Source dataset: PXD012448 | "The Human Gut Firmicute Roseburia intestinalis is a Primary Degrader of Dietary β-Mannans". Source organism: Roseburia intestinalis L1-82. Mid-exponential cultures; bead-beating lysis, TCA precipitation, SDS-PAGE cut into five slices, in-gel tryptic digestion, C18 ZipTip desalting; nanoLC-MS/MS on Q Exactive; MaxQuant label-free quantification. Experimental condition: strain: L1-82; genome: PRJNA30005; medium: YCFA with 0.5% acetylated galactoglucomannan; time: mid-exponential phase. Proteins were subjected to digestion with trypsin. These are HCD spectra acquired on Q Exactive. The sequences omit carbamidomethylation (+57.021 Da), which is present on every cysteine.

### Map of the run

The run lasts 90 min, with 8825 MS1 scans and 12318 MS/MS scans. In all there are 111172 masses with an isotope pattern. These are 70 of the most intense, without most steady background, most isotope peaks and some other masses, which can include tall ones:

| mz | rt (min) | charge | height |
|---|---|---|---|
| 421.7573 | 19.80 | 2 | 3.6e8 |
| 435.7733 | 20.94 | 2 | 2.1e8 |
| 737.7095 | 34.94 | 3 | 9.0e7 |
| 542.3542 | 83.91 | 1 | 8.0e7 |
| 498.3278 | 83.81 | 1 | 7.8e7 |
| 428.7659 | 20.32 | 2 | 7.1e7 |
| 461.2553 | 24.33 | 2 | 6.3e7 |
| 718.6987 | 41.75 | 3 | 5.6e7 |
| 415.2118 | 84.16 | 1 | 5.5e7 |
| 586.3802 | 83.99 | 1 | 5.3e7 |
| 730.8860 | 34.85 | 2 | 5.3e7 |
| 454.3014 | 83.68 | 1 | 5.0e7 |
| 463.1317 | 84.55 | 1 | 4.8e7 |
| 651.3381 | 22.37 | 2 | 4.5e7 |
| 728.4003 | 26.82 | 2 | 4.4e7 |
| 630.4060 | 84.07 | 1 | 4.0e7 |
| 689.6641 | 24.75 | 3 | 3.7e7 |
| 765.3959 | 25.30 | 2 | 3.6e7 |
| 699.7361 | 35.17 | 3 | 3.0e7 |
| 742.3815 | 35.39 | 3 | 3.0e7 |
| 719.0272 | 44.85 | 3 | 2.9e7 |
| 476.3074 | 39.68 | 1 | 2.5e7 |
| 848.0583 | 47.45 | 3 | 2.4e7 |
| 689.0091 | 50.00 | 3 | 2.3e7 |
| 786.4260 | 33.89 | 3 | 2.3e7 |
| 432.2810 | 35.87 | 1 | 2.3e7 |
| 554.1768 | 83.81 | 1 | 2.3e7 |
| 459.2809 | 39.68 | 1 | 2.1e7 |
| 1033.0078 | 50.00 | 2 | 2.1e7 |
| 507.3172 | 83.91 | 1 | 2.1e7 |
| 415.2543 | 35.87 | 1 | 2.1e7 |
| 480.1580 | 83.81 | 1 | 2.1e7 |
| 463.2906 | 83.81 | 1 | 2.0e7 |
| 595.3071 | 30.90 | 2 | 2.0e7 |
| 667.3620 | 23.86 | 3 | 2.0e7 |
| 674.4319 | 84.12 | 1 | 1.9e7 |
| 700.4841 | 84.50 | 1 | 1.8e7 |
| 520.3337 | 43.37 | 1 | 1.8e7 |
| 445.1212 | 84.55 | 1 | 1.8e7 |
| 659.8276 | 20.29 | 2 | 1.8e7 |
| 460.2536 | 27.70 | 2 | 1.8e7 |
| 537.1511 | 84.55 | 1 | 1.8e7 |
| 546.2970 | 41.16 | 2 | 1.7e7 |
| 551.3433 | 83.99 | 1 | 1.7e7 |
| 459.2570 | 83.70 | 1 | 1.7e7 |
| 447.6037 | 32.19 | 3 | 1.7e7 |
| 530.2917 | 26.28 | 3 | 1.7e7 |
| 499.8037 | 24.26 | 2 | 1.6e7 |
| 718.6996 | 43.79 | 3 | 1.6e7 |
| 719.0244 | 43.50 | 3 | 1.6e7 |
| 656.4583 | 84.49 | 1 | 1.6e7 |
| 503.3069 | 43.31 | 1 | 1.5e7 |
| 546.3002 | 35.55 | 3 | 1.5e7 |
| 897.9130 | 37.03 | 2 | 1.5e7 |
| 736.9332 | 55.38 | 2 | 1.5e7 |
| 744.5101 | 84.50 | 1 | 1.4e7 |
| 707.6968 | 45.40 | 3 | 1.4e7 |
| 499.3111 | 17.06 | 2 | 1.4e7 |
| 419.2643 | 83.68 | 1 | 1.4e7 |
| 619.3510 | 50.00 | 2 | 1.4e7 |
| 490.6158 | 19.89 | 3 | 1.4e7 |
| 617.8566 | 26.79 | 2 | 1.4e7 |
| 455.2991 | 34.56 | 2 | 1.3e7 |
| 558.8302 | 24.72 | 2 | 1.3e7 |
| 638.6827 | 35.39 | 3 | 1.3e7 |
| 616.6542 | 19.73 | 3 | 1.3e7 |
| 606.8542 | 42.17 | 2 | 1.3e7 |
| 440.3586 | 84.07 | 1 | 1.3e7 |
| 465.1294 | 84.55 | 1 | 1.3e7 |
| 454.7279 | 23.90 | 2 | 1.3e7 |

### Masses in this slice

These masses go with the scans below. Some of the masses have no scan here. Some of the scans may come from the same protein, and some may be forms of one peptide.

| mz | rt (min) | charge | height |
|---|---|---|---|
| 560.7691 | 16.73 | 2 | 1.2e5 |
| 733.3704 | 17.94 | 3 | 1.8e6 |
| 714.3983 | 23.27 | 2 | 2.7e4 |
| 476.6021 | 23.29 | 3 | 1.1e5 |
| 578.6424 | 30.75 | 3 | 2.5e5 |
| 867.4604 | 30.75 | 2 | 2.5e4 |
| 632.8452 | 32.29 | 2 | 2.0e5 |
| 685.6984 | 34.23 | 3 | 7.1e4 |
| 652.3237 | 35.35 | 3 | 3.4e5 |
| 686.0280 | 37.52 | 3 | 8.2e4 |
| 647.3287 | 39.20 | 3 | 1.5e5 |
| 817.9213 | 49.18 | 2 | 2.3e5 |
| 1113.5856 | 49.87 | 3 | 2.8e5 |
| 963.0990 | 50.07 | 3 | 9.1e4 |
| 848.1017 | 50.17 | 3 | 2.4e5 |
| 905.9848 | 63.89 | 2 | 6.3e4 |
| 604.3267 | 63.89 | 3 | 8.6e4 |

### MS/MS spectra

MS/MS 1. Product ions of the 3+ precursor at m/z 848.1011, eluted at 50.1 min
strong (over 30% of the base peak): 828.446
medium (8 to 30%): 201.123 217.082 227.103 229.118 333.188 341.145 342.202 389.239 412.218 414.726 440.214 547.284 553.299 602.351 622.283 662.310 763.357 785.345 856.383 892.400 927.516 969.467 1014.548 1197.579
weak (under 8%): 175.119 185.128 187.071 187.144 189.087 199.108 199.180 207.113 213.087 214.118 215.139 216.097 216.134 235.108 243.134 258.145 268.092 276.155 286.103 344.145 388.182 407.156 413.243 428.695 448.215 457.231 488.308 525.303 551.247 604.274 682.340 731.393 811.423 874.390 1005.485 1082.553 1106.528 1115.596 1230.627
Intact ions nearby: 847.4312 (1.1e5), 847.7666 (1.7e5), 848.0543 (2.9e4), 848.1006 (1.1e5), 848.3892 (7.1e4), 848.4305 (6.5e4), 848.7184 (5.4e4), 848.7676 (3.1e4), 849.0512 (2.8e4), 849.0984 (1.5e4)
Proposed peptide: SKGDYAYALLDLDTSVPENVLEK selected as M+2
Reliability: confident
Fragment assignments:
y2 276.16
y3 389.24
y4 488.31
y5 602.35
y6 731.39
y7 828.45
y7 2+ 414.73
y8 927.52
y9 1014.55
y10 1115.60
y11 1230.63
b2 216.13
b4 388.18
b5 551.25
b6 622.28
b7 785.35
b8 856.38
b8 2+ 428.70
b9 969.47
b10 1082.55
b11 1197.58
y2-H2O 258.15
y7-NH3 811.42
b2-NH3 199.11
b6-H2O 604.27
AL internal 185.13
TS internal 189.09
LD-CO internal 201.12
YA-CO internal 207.11
NV internal 214.12
LE-CO internal 215.14
DT internal 217.08
PE internal 227.10
LD internal 229.12
YA internal 235.11
LE internal 243.13
PEN internal 341.15
LLD internal 342.20
DLD internal 344.15
GDYA internal 407.16
ALLD internal 413.24
VPEN internal 440.21
LDLD internal 457.23
PENVL internal 553.30
PENVLE internal 682.34

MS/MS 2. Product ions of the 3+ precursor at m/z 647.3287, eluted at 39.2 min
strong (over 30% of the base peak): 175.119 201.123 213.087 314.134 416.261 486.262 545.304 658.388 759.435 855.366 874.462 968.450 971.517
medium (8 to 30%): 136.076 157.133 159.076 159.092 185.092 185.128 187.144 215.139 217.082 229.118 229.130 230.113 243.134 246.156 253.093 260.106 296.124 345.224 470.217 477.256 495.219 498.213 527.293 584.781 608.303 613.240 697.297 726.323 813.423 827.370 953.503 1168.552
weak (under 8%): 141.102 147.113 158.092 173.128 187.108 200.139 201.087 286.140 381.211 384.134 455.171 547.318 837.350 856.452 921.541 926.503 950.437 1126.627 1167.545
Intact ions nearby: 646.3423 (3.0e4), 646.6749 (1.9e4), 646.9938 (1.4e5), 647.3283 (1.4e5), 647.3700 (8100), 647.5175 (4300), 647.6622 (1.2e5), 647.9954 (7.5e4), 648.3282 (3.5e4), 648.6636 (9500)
Proposed peptide: SAAMHDLELPDTLEAVAR selected as M+1
Reliability: confident
Fragment assignments:
y1 175.12
y2 246.16
y3 345.22
y4 416.26
y5 545.30
y6 658.39
y7 759.44
y8 874.46
y9 971.52
y9 2+ 486.26
b2 159.08
b3 230.11
b5 498.21
b6 613.24
b7 726.32
b8 855.37
b9 968.45
y1-NH3 158.09
y2-NH3 229.13
y5-H2O 527.29
y8-H2O 856.45
y9-H2O 953.50
y9-H2O 2+ 477.26
b8-H2O 837.35
b9-H2O 950.44
a5 470.22
a8 827.37
PD-CO internal 185.09
TL-CO internal 187.14
EA internal 201.09
DL-CO internal 201.12
PD internal 213.09
TL internal 215.14
DT internal 217.08
DL internal 229.12
LE internal 243.13
HD internal 253.09
PDT-H2O internal 296.12
PDT internal 314.13
MHD internal 384.13
AMHD internal 455.17
HDLE internal 495.22

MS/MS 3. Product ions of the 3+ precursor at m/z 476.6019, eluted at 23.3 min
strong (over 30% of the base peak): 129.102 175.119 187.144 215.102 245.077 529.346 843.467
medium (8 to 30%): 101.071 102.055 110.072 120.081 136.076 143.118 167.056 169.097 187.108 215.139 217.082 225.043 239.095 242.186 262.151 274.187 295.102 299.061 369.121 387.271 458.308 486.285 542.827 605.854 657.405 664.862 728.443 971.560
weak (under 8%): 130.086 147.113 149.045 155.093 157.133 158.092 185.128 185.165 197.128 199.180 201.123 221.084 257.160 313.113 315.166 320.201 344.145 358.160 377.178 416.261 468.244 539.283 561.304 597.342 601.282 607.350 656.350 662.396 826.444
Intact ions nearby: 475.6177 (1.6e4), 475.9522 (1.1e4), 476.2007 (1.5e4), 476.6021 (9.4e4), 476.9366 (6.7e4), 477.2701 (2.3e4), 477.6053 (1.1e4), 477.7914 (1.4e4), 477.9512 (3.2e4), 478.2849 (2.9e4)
Proposed peptide: VDELKDAQAALVR
Reliability: confident
Fragment assignments:
y1 175.12
y2 274.19
y3 387.27
y4 458.31
y5 529.35
y6 657.41
y7 728.44
y8 843.47
y9 971.56
y9 2+ 486.29
y10 2+ 542.83
y11 2+ 607.35
y12 2+ 664.86
b2 215.10
b3 344.15
y1-NH3 158.09
y2-NH3 257.16
y8-NH3 826.44
y12-NH3 2+ 656.35
a2 187.11
AL-CO internal 157.13
AL internal 185.13
DE-CO internal 217.08
LK internal 242.19
DE internal 245.08
KDA internal 315.17
DEL internal 358.16
imm Q 101.07
imm E 102.06

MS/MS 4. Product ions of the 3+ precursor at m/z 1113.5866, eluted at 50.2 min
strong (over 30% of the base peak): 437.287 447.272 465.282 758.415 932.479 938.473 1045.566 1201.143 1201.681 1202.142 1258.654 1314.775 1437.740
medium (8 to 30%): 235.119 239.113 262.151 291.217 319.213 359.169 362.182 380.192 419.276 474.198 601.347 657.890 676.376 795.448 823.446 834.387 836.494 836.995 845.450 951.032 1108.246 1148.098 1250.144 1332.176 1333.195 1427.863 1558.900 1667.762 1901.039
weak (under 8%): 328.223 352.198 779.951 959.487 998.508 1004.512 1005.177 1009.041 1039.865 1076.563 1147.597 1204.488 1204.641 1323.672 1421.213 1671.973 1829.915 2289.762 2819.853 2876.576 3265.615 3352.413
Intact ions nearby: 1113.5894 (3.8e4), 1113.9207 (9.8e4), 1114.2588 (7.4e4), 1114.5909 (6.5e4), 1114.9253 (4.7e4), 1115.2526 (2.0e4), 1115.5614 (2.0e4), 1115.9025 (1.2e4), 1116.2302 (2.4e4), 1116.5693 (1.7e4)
Proposed peptide: no reliable match

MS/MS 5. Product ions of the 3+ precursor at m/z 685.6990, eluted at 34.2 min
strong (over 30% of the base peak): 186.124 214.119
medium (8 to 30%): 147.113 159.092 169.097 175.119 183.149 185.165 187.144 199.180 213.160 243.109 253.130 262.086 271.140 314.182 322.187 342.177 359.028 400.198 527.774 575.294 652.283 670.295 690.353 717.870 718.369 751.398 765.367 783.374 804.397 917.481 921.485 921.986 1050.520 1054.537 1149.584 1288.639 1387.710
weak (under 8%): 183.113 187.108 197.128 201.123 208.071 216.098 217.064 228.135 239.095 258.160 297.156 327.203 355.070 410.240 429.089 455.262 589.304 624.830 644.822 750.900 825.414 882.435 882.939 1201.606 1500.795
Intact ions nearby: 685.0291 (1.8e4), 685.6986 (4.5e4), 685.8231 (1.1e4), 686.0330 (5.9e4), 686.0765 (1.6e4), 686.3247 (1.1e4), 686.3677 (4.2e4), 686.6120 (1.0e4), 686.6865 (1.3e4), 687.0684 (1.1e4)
Proposed peptide: NVGANVLVSFHLNTANGTAR
Reliability: confident
Fragment assignments:
y1 175.12
y6 589.30
y7 690.35
y8 804.40
y9 917.48
y10 1054.54
y10 2+ 527.77
y11 1201.61
y12 1288.64
y12 2+ 644.82
y13 1387.71
y14 1500.80
y14 2+ 750.90
y18 2+ 921.49
b2 214.12
b3 271.14
b4 342.18
b3-H2O 253.13
a2 186.12
a4 314.18
VS-H2O internal 169.10
VL-CO internal 185.17
VS internal 187.11
VL internal 213.16
NT internal 216.10
LN internal 228.14
GAN internal 243.11
NVL internal 327.20
y14 2+ iso1 751.40
y18 2+ iso1 921.99

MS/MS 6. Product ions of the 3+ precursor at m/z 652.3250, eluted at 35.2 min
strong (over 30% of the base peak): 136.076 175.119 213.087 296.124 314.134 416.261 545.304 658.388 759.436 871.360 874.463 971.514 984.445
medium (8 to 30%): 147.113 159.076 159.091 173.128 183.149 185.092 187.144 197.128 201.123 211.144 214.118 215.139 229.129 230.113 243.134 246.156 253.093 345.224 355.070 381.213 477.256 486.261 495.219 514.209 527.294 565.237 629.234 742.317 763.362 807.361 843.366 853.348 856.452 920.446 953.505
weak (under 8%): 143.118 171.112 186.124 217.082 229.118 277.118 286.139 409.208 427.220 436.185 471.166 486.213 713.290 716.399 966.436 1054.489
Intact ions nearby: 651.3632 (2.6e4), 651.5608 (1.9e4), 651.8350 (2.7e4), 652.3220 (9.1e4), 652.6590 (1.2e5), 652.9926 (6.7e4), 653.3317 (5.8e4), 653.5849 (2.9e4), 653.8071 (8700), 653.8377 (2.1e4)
Proposed peptide: SAAM(ox)HDLELPDTLEAVAR
Reliability: confident
Fragment assignments:
y1 175.12
y2 246.16
y3 345.22
y4 416.26
y5 545.30
y6 658.39
y7 759.44
y8 874.46
y9 971.51
y9 2+ 486.26
b2 159.08
b3 230.11
b5 514.21
b6 629.23
b7 742.32
b8 871.36
b8 2+ 436.19
b9 984.45
y2-NH3 229.13
y5-H2O 527.29
y8-H2O 856.45
y9-H2O 953.51
y9-H2O 2+ 477.26
b6-CH4SO 565.24
b8-CH4SO 807.36
b8-H2O 853.35
b9-CH4SO 920.45
b9-H2O 966.44
a5 486.21
a8 843.37
AV-CO internal 143.12
AV internal 171.11
LP-CO internal 183.15
PD-CO internal 185.09
TL-CO internal 187.14
TL-H2O internal 197.13
DL-CO internal 201.12
LP internal 211.14
PD internal 213.09
TL internal 215.14
DT internal 217.08
DL internal 229.12
LE internal 243.13
HD internal 253.09
PDT-H2O internal 296.12
PDT internal 314.13
LPDT internal 427.22
AM(ox)HD internal 471.17
HDLE internal 495.22

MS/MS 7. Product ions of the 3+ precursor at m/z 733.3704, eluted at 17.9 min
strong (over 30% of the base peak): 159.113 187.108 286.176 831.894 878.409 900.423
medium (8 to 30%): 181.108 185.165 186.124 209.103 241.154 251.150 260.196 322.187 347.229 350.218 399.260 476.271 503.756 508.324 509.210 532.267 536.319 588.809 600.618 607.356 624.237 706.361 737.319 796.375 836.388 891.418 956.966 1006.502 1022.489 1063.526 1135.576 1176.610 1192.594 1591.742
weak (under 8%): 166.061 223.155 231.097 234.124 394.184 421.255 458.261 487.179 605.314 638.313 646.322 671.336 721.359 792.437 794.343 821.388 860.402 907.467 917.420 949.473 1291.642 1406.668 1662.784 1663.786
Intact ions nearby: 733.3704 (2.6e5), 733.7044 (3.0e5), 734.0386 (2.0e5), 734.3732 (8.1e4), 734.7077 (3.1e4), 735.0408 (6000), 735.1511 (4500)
Proposed peptide: unidentified

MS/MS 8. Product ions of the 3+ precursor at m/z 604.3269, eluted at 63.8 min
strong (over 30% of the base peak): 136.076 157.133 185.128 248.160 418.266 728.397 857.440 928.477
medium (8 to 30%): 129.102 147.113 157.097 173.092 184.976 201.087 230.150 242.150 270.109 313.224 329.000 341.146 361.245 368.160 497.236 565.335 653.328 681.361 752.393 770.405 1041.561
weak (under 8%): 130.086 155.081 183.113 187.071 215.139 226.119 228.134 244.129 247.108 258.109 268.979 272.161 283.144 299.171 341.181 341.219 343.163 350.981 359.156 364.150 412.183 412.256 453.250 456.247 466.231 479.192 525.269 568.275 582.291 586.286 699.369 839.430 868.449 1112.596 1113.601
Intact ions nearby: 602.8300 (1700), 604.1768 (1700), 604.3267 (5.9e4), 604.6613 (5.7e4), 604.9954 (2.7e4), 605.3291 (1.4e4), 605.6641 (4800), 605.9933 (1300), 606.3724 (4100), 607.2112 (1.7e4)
Proposed peptide: ALGVADATAIAEYFGLTK
Reliability: confident
Fragment assignments:
y1 147.11
y2 248.16
y3 361.25
y4 418.27
y5 565.34
y6 728.40
y7 857.44
y8 928.48
y9 1041.56
y10 1112.60
b2 185.13
b3 242.15
b4 341.22
b5 412.26
b8 699.37
b9 770.41
y1-H2O 129.10
y1-NH3 130.09
y2-H2O 230.15
y7-H2O 839.43
b8-H2O 681.36
b9-H2O 752.39
a2 157.13
a4 313.22
AT-H2O internal 155.08
GV internal 157.10
AT internal 173.09
AD internal 187.07
AE internal 201.09
LT internal 215.14
ATA-H2O internal 226.12
GVA internal 228.13
ATA internal 244.13
ADA internal 258.11
GLT internal 272.16
GVAD internal 343.16
ADAT internal 359.16
AEY internal 364.15
YFG internal 368.16
imm Y 136.08
y10 iso1 1113.60

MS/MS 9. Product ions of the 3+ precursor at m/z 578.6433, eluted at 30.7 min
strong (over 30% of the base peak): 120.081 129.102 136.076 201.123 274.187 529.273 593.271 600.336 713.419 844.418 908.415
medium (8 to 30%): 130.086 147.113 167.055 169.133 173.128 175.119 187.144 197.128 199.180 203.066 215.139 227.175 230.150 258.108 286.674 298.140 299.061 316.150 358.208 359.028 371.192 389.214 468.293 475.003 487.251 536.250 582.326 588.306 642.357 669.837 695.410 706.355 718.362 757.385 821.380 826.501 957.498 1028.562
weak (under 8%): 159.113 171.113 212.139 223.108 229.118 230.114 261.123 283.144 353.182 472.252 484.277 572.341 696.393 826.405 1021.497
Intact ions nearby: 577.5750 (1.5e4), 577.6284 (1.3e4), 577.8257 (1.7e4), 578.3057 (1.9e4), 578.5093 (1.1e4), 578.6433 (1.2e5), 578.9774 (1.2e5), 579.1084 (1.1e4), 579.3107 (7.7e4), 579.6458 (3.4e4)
Proposed peptide: TKQEILLSDLGM(ox)DVR
Reliability: confident
Fragment assignments:
y1 175.12
y2 274.19
y3 389.21
y4 536.25
y5 593.27
y6 706.36
y7 821.38
y8 908.42
y9 1021.50
b2 230.15
b3 358.21
b4 487.25
b5 600.34
b6 713.42
b7 826.50
b9 1028.56
y4-CH4SO 472.25
y5-CH4SO 529.27
y6-CH4SO 642.36
y7-CH4SO 757.39
y8-CH4SO 844.42
y9-CH4SO 957.50
b2-H2O 212.14
b5-H2O 582.33
b6-H2O 695.41
b6-NH3 696.39
a5 572.34
LG internal 171.11
LS-CO internal 173.13
IL-CO internal 199.18
LS internal 201.12
SD internal 203.07
IL internal 227.18
DL internal 229.12
QE-CO internal 230.11
QE internal 258.11
LSD-H2O internal 298.14
LSD internal 316.15
QEI-H2O internal 353.18
QEI internal 371.19
QEIL internal 484.28

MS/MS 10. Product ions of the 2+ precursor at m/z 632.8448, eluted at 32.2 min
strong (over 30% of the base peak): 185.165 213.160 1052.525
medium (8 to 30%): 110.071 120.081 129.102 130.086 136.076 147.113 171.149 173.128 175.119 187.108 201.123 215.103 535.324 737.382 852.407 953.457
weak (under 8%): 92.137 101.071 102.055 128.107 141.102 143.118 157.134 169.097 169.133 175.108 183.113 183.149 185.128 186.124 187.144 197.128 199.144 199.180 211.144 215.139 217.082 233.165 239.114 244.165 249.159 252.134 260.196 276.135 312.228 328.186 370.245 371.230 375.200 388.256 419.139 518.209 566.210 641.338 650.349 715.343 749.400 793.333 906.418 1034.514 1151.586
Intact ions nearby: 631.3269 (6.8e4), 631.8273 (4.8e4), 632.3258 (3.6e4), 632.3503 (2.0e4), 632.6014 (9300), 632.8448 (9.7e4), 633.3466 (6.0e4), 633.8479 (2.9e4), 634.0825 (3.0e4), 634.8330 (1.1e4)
Proposed peptide: IVVTDSDFQLK
Reliability: confident
Fragment assignments:
y1 147.11
y2 260.20
y3 388.26
y4 535.32
y5 650.35
y6 737.38
y7 852.41
y8 953.46
y9 1052.53
y10 1151.59
b2 213.16
b3 312.23
y1-H2O 129.10
y1-NH3 130.09
y3-H2O 370.25
y3-NH3 371.23
y9-H2O 1034.51
a2 185.17
VV-CO internal 171.15
VT-CO internal 173.13
VT-H2O internal 183.11
VV internal 199.14
VT internal 201.12
TD internal 217.08
FQ internal 276.14
TDSD internal 419.14
imm Q 101.07
imm F 120.08

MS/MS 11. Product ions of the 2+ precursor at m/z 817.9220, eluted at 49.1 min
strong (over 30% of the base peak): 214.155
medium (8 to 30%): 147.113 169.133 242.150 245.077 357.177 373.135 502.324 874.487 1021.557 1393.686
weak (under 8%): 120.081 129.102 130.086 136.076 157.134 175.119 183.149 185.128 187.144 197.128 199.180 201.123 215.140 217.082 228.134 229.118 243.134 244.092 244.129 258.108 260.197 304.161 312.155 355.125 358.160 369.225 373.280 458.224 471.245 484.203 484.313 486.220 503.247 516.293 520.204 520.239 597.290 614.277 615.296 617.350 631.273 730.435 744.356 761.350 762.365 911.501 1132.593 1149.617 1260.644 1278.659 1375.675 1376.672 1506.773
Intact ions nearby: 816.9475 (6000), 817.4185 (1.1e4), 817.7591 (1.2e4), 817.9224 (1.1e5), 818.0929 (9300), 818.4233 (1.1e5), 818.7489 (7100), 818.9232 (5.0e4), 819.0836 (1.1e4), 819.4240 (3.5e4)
Proposed peptide: QIDYINKQDEQLK
Reliability: leaning
Fragment assignments:
y1 147.11
y2 260.20
y10 1278.66
y11 1393.69
y12 1506.77
b2 242.15
b3 357.18
b4 520.24
y1-H2O 129.10
y1-NH3 130.09
y5-NH3 615.30
y11-NH3 1376.67
a2 214.16
ID-CO internal 201.12
DE-CO internal 217.08
IN internal 228.13
ID internal 229.12
QD internal 244.09
DE internal 245.08
EQ internal 258.11
QDE-H2O internal 355.13
QDE internal 373.14
DEQL internal 486.22
imm Y 136.08

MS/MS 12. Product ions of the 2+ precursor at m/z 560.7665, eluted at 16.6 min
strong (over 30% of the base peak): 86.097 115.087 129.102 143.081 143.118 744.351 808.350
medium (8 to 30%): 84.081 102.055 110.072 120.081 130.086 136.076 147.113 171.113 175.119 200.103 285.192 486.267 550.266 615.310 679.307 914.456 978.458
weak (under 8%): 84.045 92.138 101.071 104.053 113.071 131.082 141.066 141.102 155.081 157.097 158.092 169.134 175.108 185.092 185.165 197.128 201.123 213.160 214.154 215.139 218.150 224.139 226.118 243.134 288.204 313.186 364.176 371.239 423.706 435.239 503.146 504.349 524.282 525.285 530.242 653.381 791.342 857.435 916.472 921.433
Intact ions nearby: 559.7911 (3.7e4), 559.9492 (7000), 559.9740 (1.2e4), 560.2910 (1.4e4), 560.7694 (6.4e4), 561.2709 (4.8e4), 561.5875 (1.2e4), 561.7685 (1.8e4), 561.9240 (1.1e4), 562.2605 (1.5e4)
Proposed peptide: AAGIEEDM(ox)IR
Reliability: fairly confident
Fragment assignments:
y1 175.12
y2 288.20
y3 435.24
y4 550.27
y5 679.31
y6 808.35
y7 921.43
y8 978.46
b2 143.08
b3 200.10
b4 313.19
y1-NH3 158.09
y3-CH4SO 371.24
y4-CH4SO 486.27
y5-CH4SO 615.31
y6-CH4SO 744.35
y7-CH4SO 857.44
y8-CH4SO 914.46
a2 115.09
a4 285.19
GI-CO internal 143.12
GI internal 171.11
IE-CO internal 215.14
IE internal 243.13
imm E-H2O 84.05
imm L/I 86.10
imm E 102.06
imm M 104.05

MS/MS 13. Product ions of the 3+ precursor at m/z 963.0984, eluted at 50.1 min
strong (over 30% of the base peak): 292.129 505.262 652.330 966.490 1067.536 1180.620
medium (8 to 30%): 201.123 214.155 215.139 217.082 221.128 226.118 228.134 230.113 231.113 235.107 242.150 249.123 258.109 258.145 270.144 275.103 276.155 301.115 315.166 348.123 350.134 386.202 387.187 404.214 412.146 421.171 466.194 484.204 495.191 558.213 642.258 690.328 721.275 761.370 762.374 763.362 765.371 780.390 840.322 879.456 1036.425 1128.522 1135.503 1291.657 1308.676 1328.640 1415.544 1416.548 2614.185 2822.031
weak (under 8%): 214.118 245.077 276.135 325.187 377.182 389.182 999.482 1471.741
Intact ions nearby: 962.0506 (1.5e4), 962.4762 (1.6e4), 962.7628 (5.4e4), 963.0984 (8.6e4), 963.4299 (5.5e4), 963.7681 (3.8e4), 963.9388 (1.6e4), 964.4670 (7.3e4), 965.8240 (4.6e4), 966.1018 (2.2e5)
Proposed peptide: FTMDFSEN(deam)GQAGEYQITSVQFTQEK selected as M+1
Reliability: fairly confident
Alternatives: FTMDFSENGQ(deam)AGEYQITSVQFTQEK selected as M+1 - doubtful
Fragment assignments for the first candidate:
y2 276.16
y3 404.21
y4 505.26
y5 652.33
y6 780.39
y7 879.46
y8 966.49
y9 1067.54
y10 1180.62
y11 1308.68
y12 1471.74
b2 249.12
b4 495.19
b5 642.26
b13 1415.54
y2-H2O 258.15
y3-H2O 386.20
y3-NH3 387.19
y6-H2O 762.37
y6-NH3 763.36
y11-NH3 1291.66
b2-H2O 231.11
b7-H2O 840.32
a2 221.13
QI-CO internal 214.16
IT internal 215.14
SE internal 217.08
VQ internal 228.13
TQ internal 230.11
FS internal 235.11
QI internal 242.15
EN(deam) internal 245.08
QE internal 258.11
QF internal 276.14
YQ internal 292.13
N(deam)GQ internal 301.12
SVQ internal 315.17
TMD internal 348.12
DFS internal 350.13
QFT internal 377.18
EYQ internal 421.17
b13 iso1 1416.55

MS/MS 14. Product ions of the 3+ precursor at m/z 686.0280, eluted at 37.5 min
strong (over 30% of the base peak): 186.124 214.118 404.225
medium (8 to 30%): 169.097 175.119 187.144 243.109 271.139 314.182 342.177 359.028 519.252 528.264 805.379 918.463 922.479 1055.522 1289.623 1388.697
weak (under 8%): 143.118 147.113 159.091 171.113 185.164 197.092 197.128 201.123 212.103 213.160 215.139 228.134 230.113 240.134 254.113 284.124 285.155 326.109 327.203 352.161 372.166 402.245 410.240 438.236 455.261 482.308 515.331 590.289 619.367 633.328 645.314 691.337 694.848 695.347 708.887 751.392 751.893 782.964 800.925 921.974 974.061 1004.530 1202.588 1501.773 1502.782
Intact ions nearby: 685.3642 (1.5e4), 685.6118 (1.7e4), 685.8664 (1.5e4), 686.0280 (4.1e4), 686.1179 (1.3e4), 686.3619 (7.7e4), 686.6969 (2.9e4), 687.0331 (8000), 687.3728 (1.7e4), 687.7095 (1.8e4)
Against scan 5, the neutral mass is about 0.99 Da heavier. Recurring here: scan 5's b2, b3, b4 and y1. Shifted by that mass: that scan's y6 to 590.29, y7 to 691.34, y8 to 805.38, y9 to 918.46, y10 to 1055.52.
Proposed peptide: NVGANVLVSFHLNTAN(deam)GTAR
Reliability: confident
Fragment assignments:
y1 175.12
y4 404.23
y5 519.25
y6 590.29
y7 691.34
y8 805.38
y9 918.46
y10 1055.52
y10 2+ 528.26
y11 1202.59
y12 1289.62
y12 2+ 645.31
y13 1388.70
y13 2+ 694.85
y14 1501.77
y14 2+ 751.39
y15 2+ 800.93
y18 2+ 921.97
b2 214.12
b3 271.14
b4 342.18
b2-NH3 197.09
b3-NH3 254.11
a2 186.12
a4 314.18
VL-CO internal 185.16
GTA-H2O internal 212.10
VL internal 213.16
LN internal 228.13
GTA internal 230.11
GAN internal 243.11
ANV internal 285.16
NVL internal 327.20
SFH internal 372.17
y13 2+ iso1 695.35
y14 2+ iso1 751.89
y18 2+ iso1 922.48
y14 iso1 1502.78

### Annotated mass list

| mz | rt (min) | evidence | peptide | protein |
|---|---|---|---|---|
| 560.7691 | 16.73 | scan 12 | AAGIEEDM(ox)IR | cwlC |
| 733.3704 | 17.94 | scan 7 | not assigned | - |
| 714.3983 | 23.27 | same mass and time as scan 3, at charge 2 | VDELKDAQAALVR | pdxB |
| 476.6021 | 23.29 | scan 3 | VDELKDAQAALVR | pdxB |
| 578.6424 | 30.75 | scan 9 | TKQEILLSDLGM(ox)DVR | cwlC |
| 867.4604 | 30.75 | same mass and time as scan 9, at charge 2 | TKQEILLSDLGM(ox)DVR | cwlC |
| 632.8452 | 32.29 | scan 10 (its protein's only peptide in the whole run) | IVVTDSDFQLK | pknD (rests on one peptide) |
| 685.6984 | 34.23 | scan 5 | NVGANVLVSFHLNTANGTAR | cwlC |
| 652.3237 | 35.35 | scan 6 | SAAM(ox)HDLELPDTLEAVAR | pdxB |
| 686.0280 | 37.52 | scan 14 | NVGANVLVSFHLNTAN(deam)GTAR | cwlC |
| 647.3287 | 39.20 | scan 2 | SAAMHDLELPDTLEAVAR selected as M+1 | pdxB |
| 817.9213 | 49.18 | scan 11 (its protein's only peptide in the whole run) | QIDYINKQDEQLK (uncertain) | Phage tail tape measure protein (A0A415TNI3), if the peptide is right (rests on one peptide) |
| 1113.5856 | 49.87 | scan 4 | not assigned | - |
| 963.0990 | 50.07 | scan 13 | FTMDFSEN(deam)GQAGEYQITSVQFTQEK selected as M+1 | cwlC |
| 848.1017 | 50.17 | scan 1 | SKGDYAYALLDLDTSVPENVLEK selected as M+2 | pdxB |
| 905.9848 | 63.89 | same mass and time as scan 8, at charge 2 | ALGVADATAIAEYFGLTK | cwlC |
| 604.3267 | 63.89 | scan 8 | ALGVADATAIAEYFGLTK | cwlC |

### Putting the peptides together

- Scans 1, 2, 3 and 6: 3 peptides of D-3-phosphoglycerate dehydrogenase (pdxB, C7GAG3). These scans cover residues 25-55 and 351-373 of its 387 residues.
- Scans 5, 8, 9, 12, 13 and 14: 5 peptides of N-acetylmuramoyl-L-alanine amidase (cwlC, C7G9H6). These scans cover residues 219-268, 411-430 and 528-545 of its 1463 residues.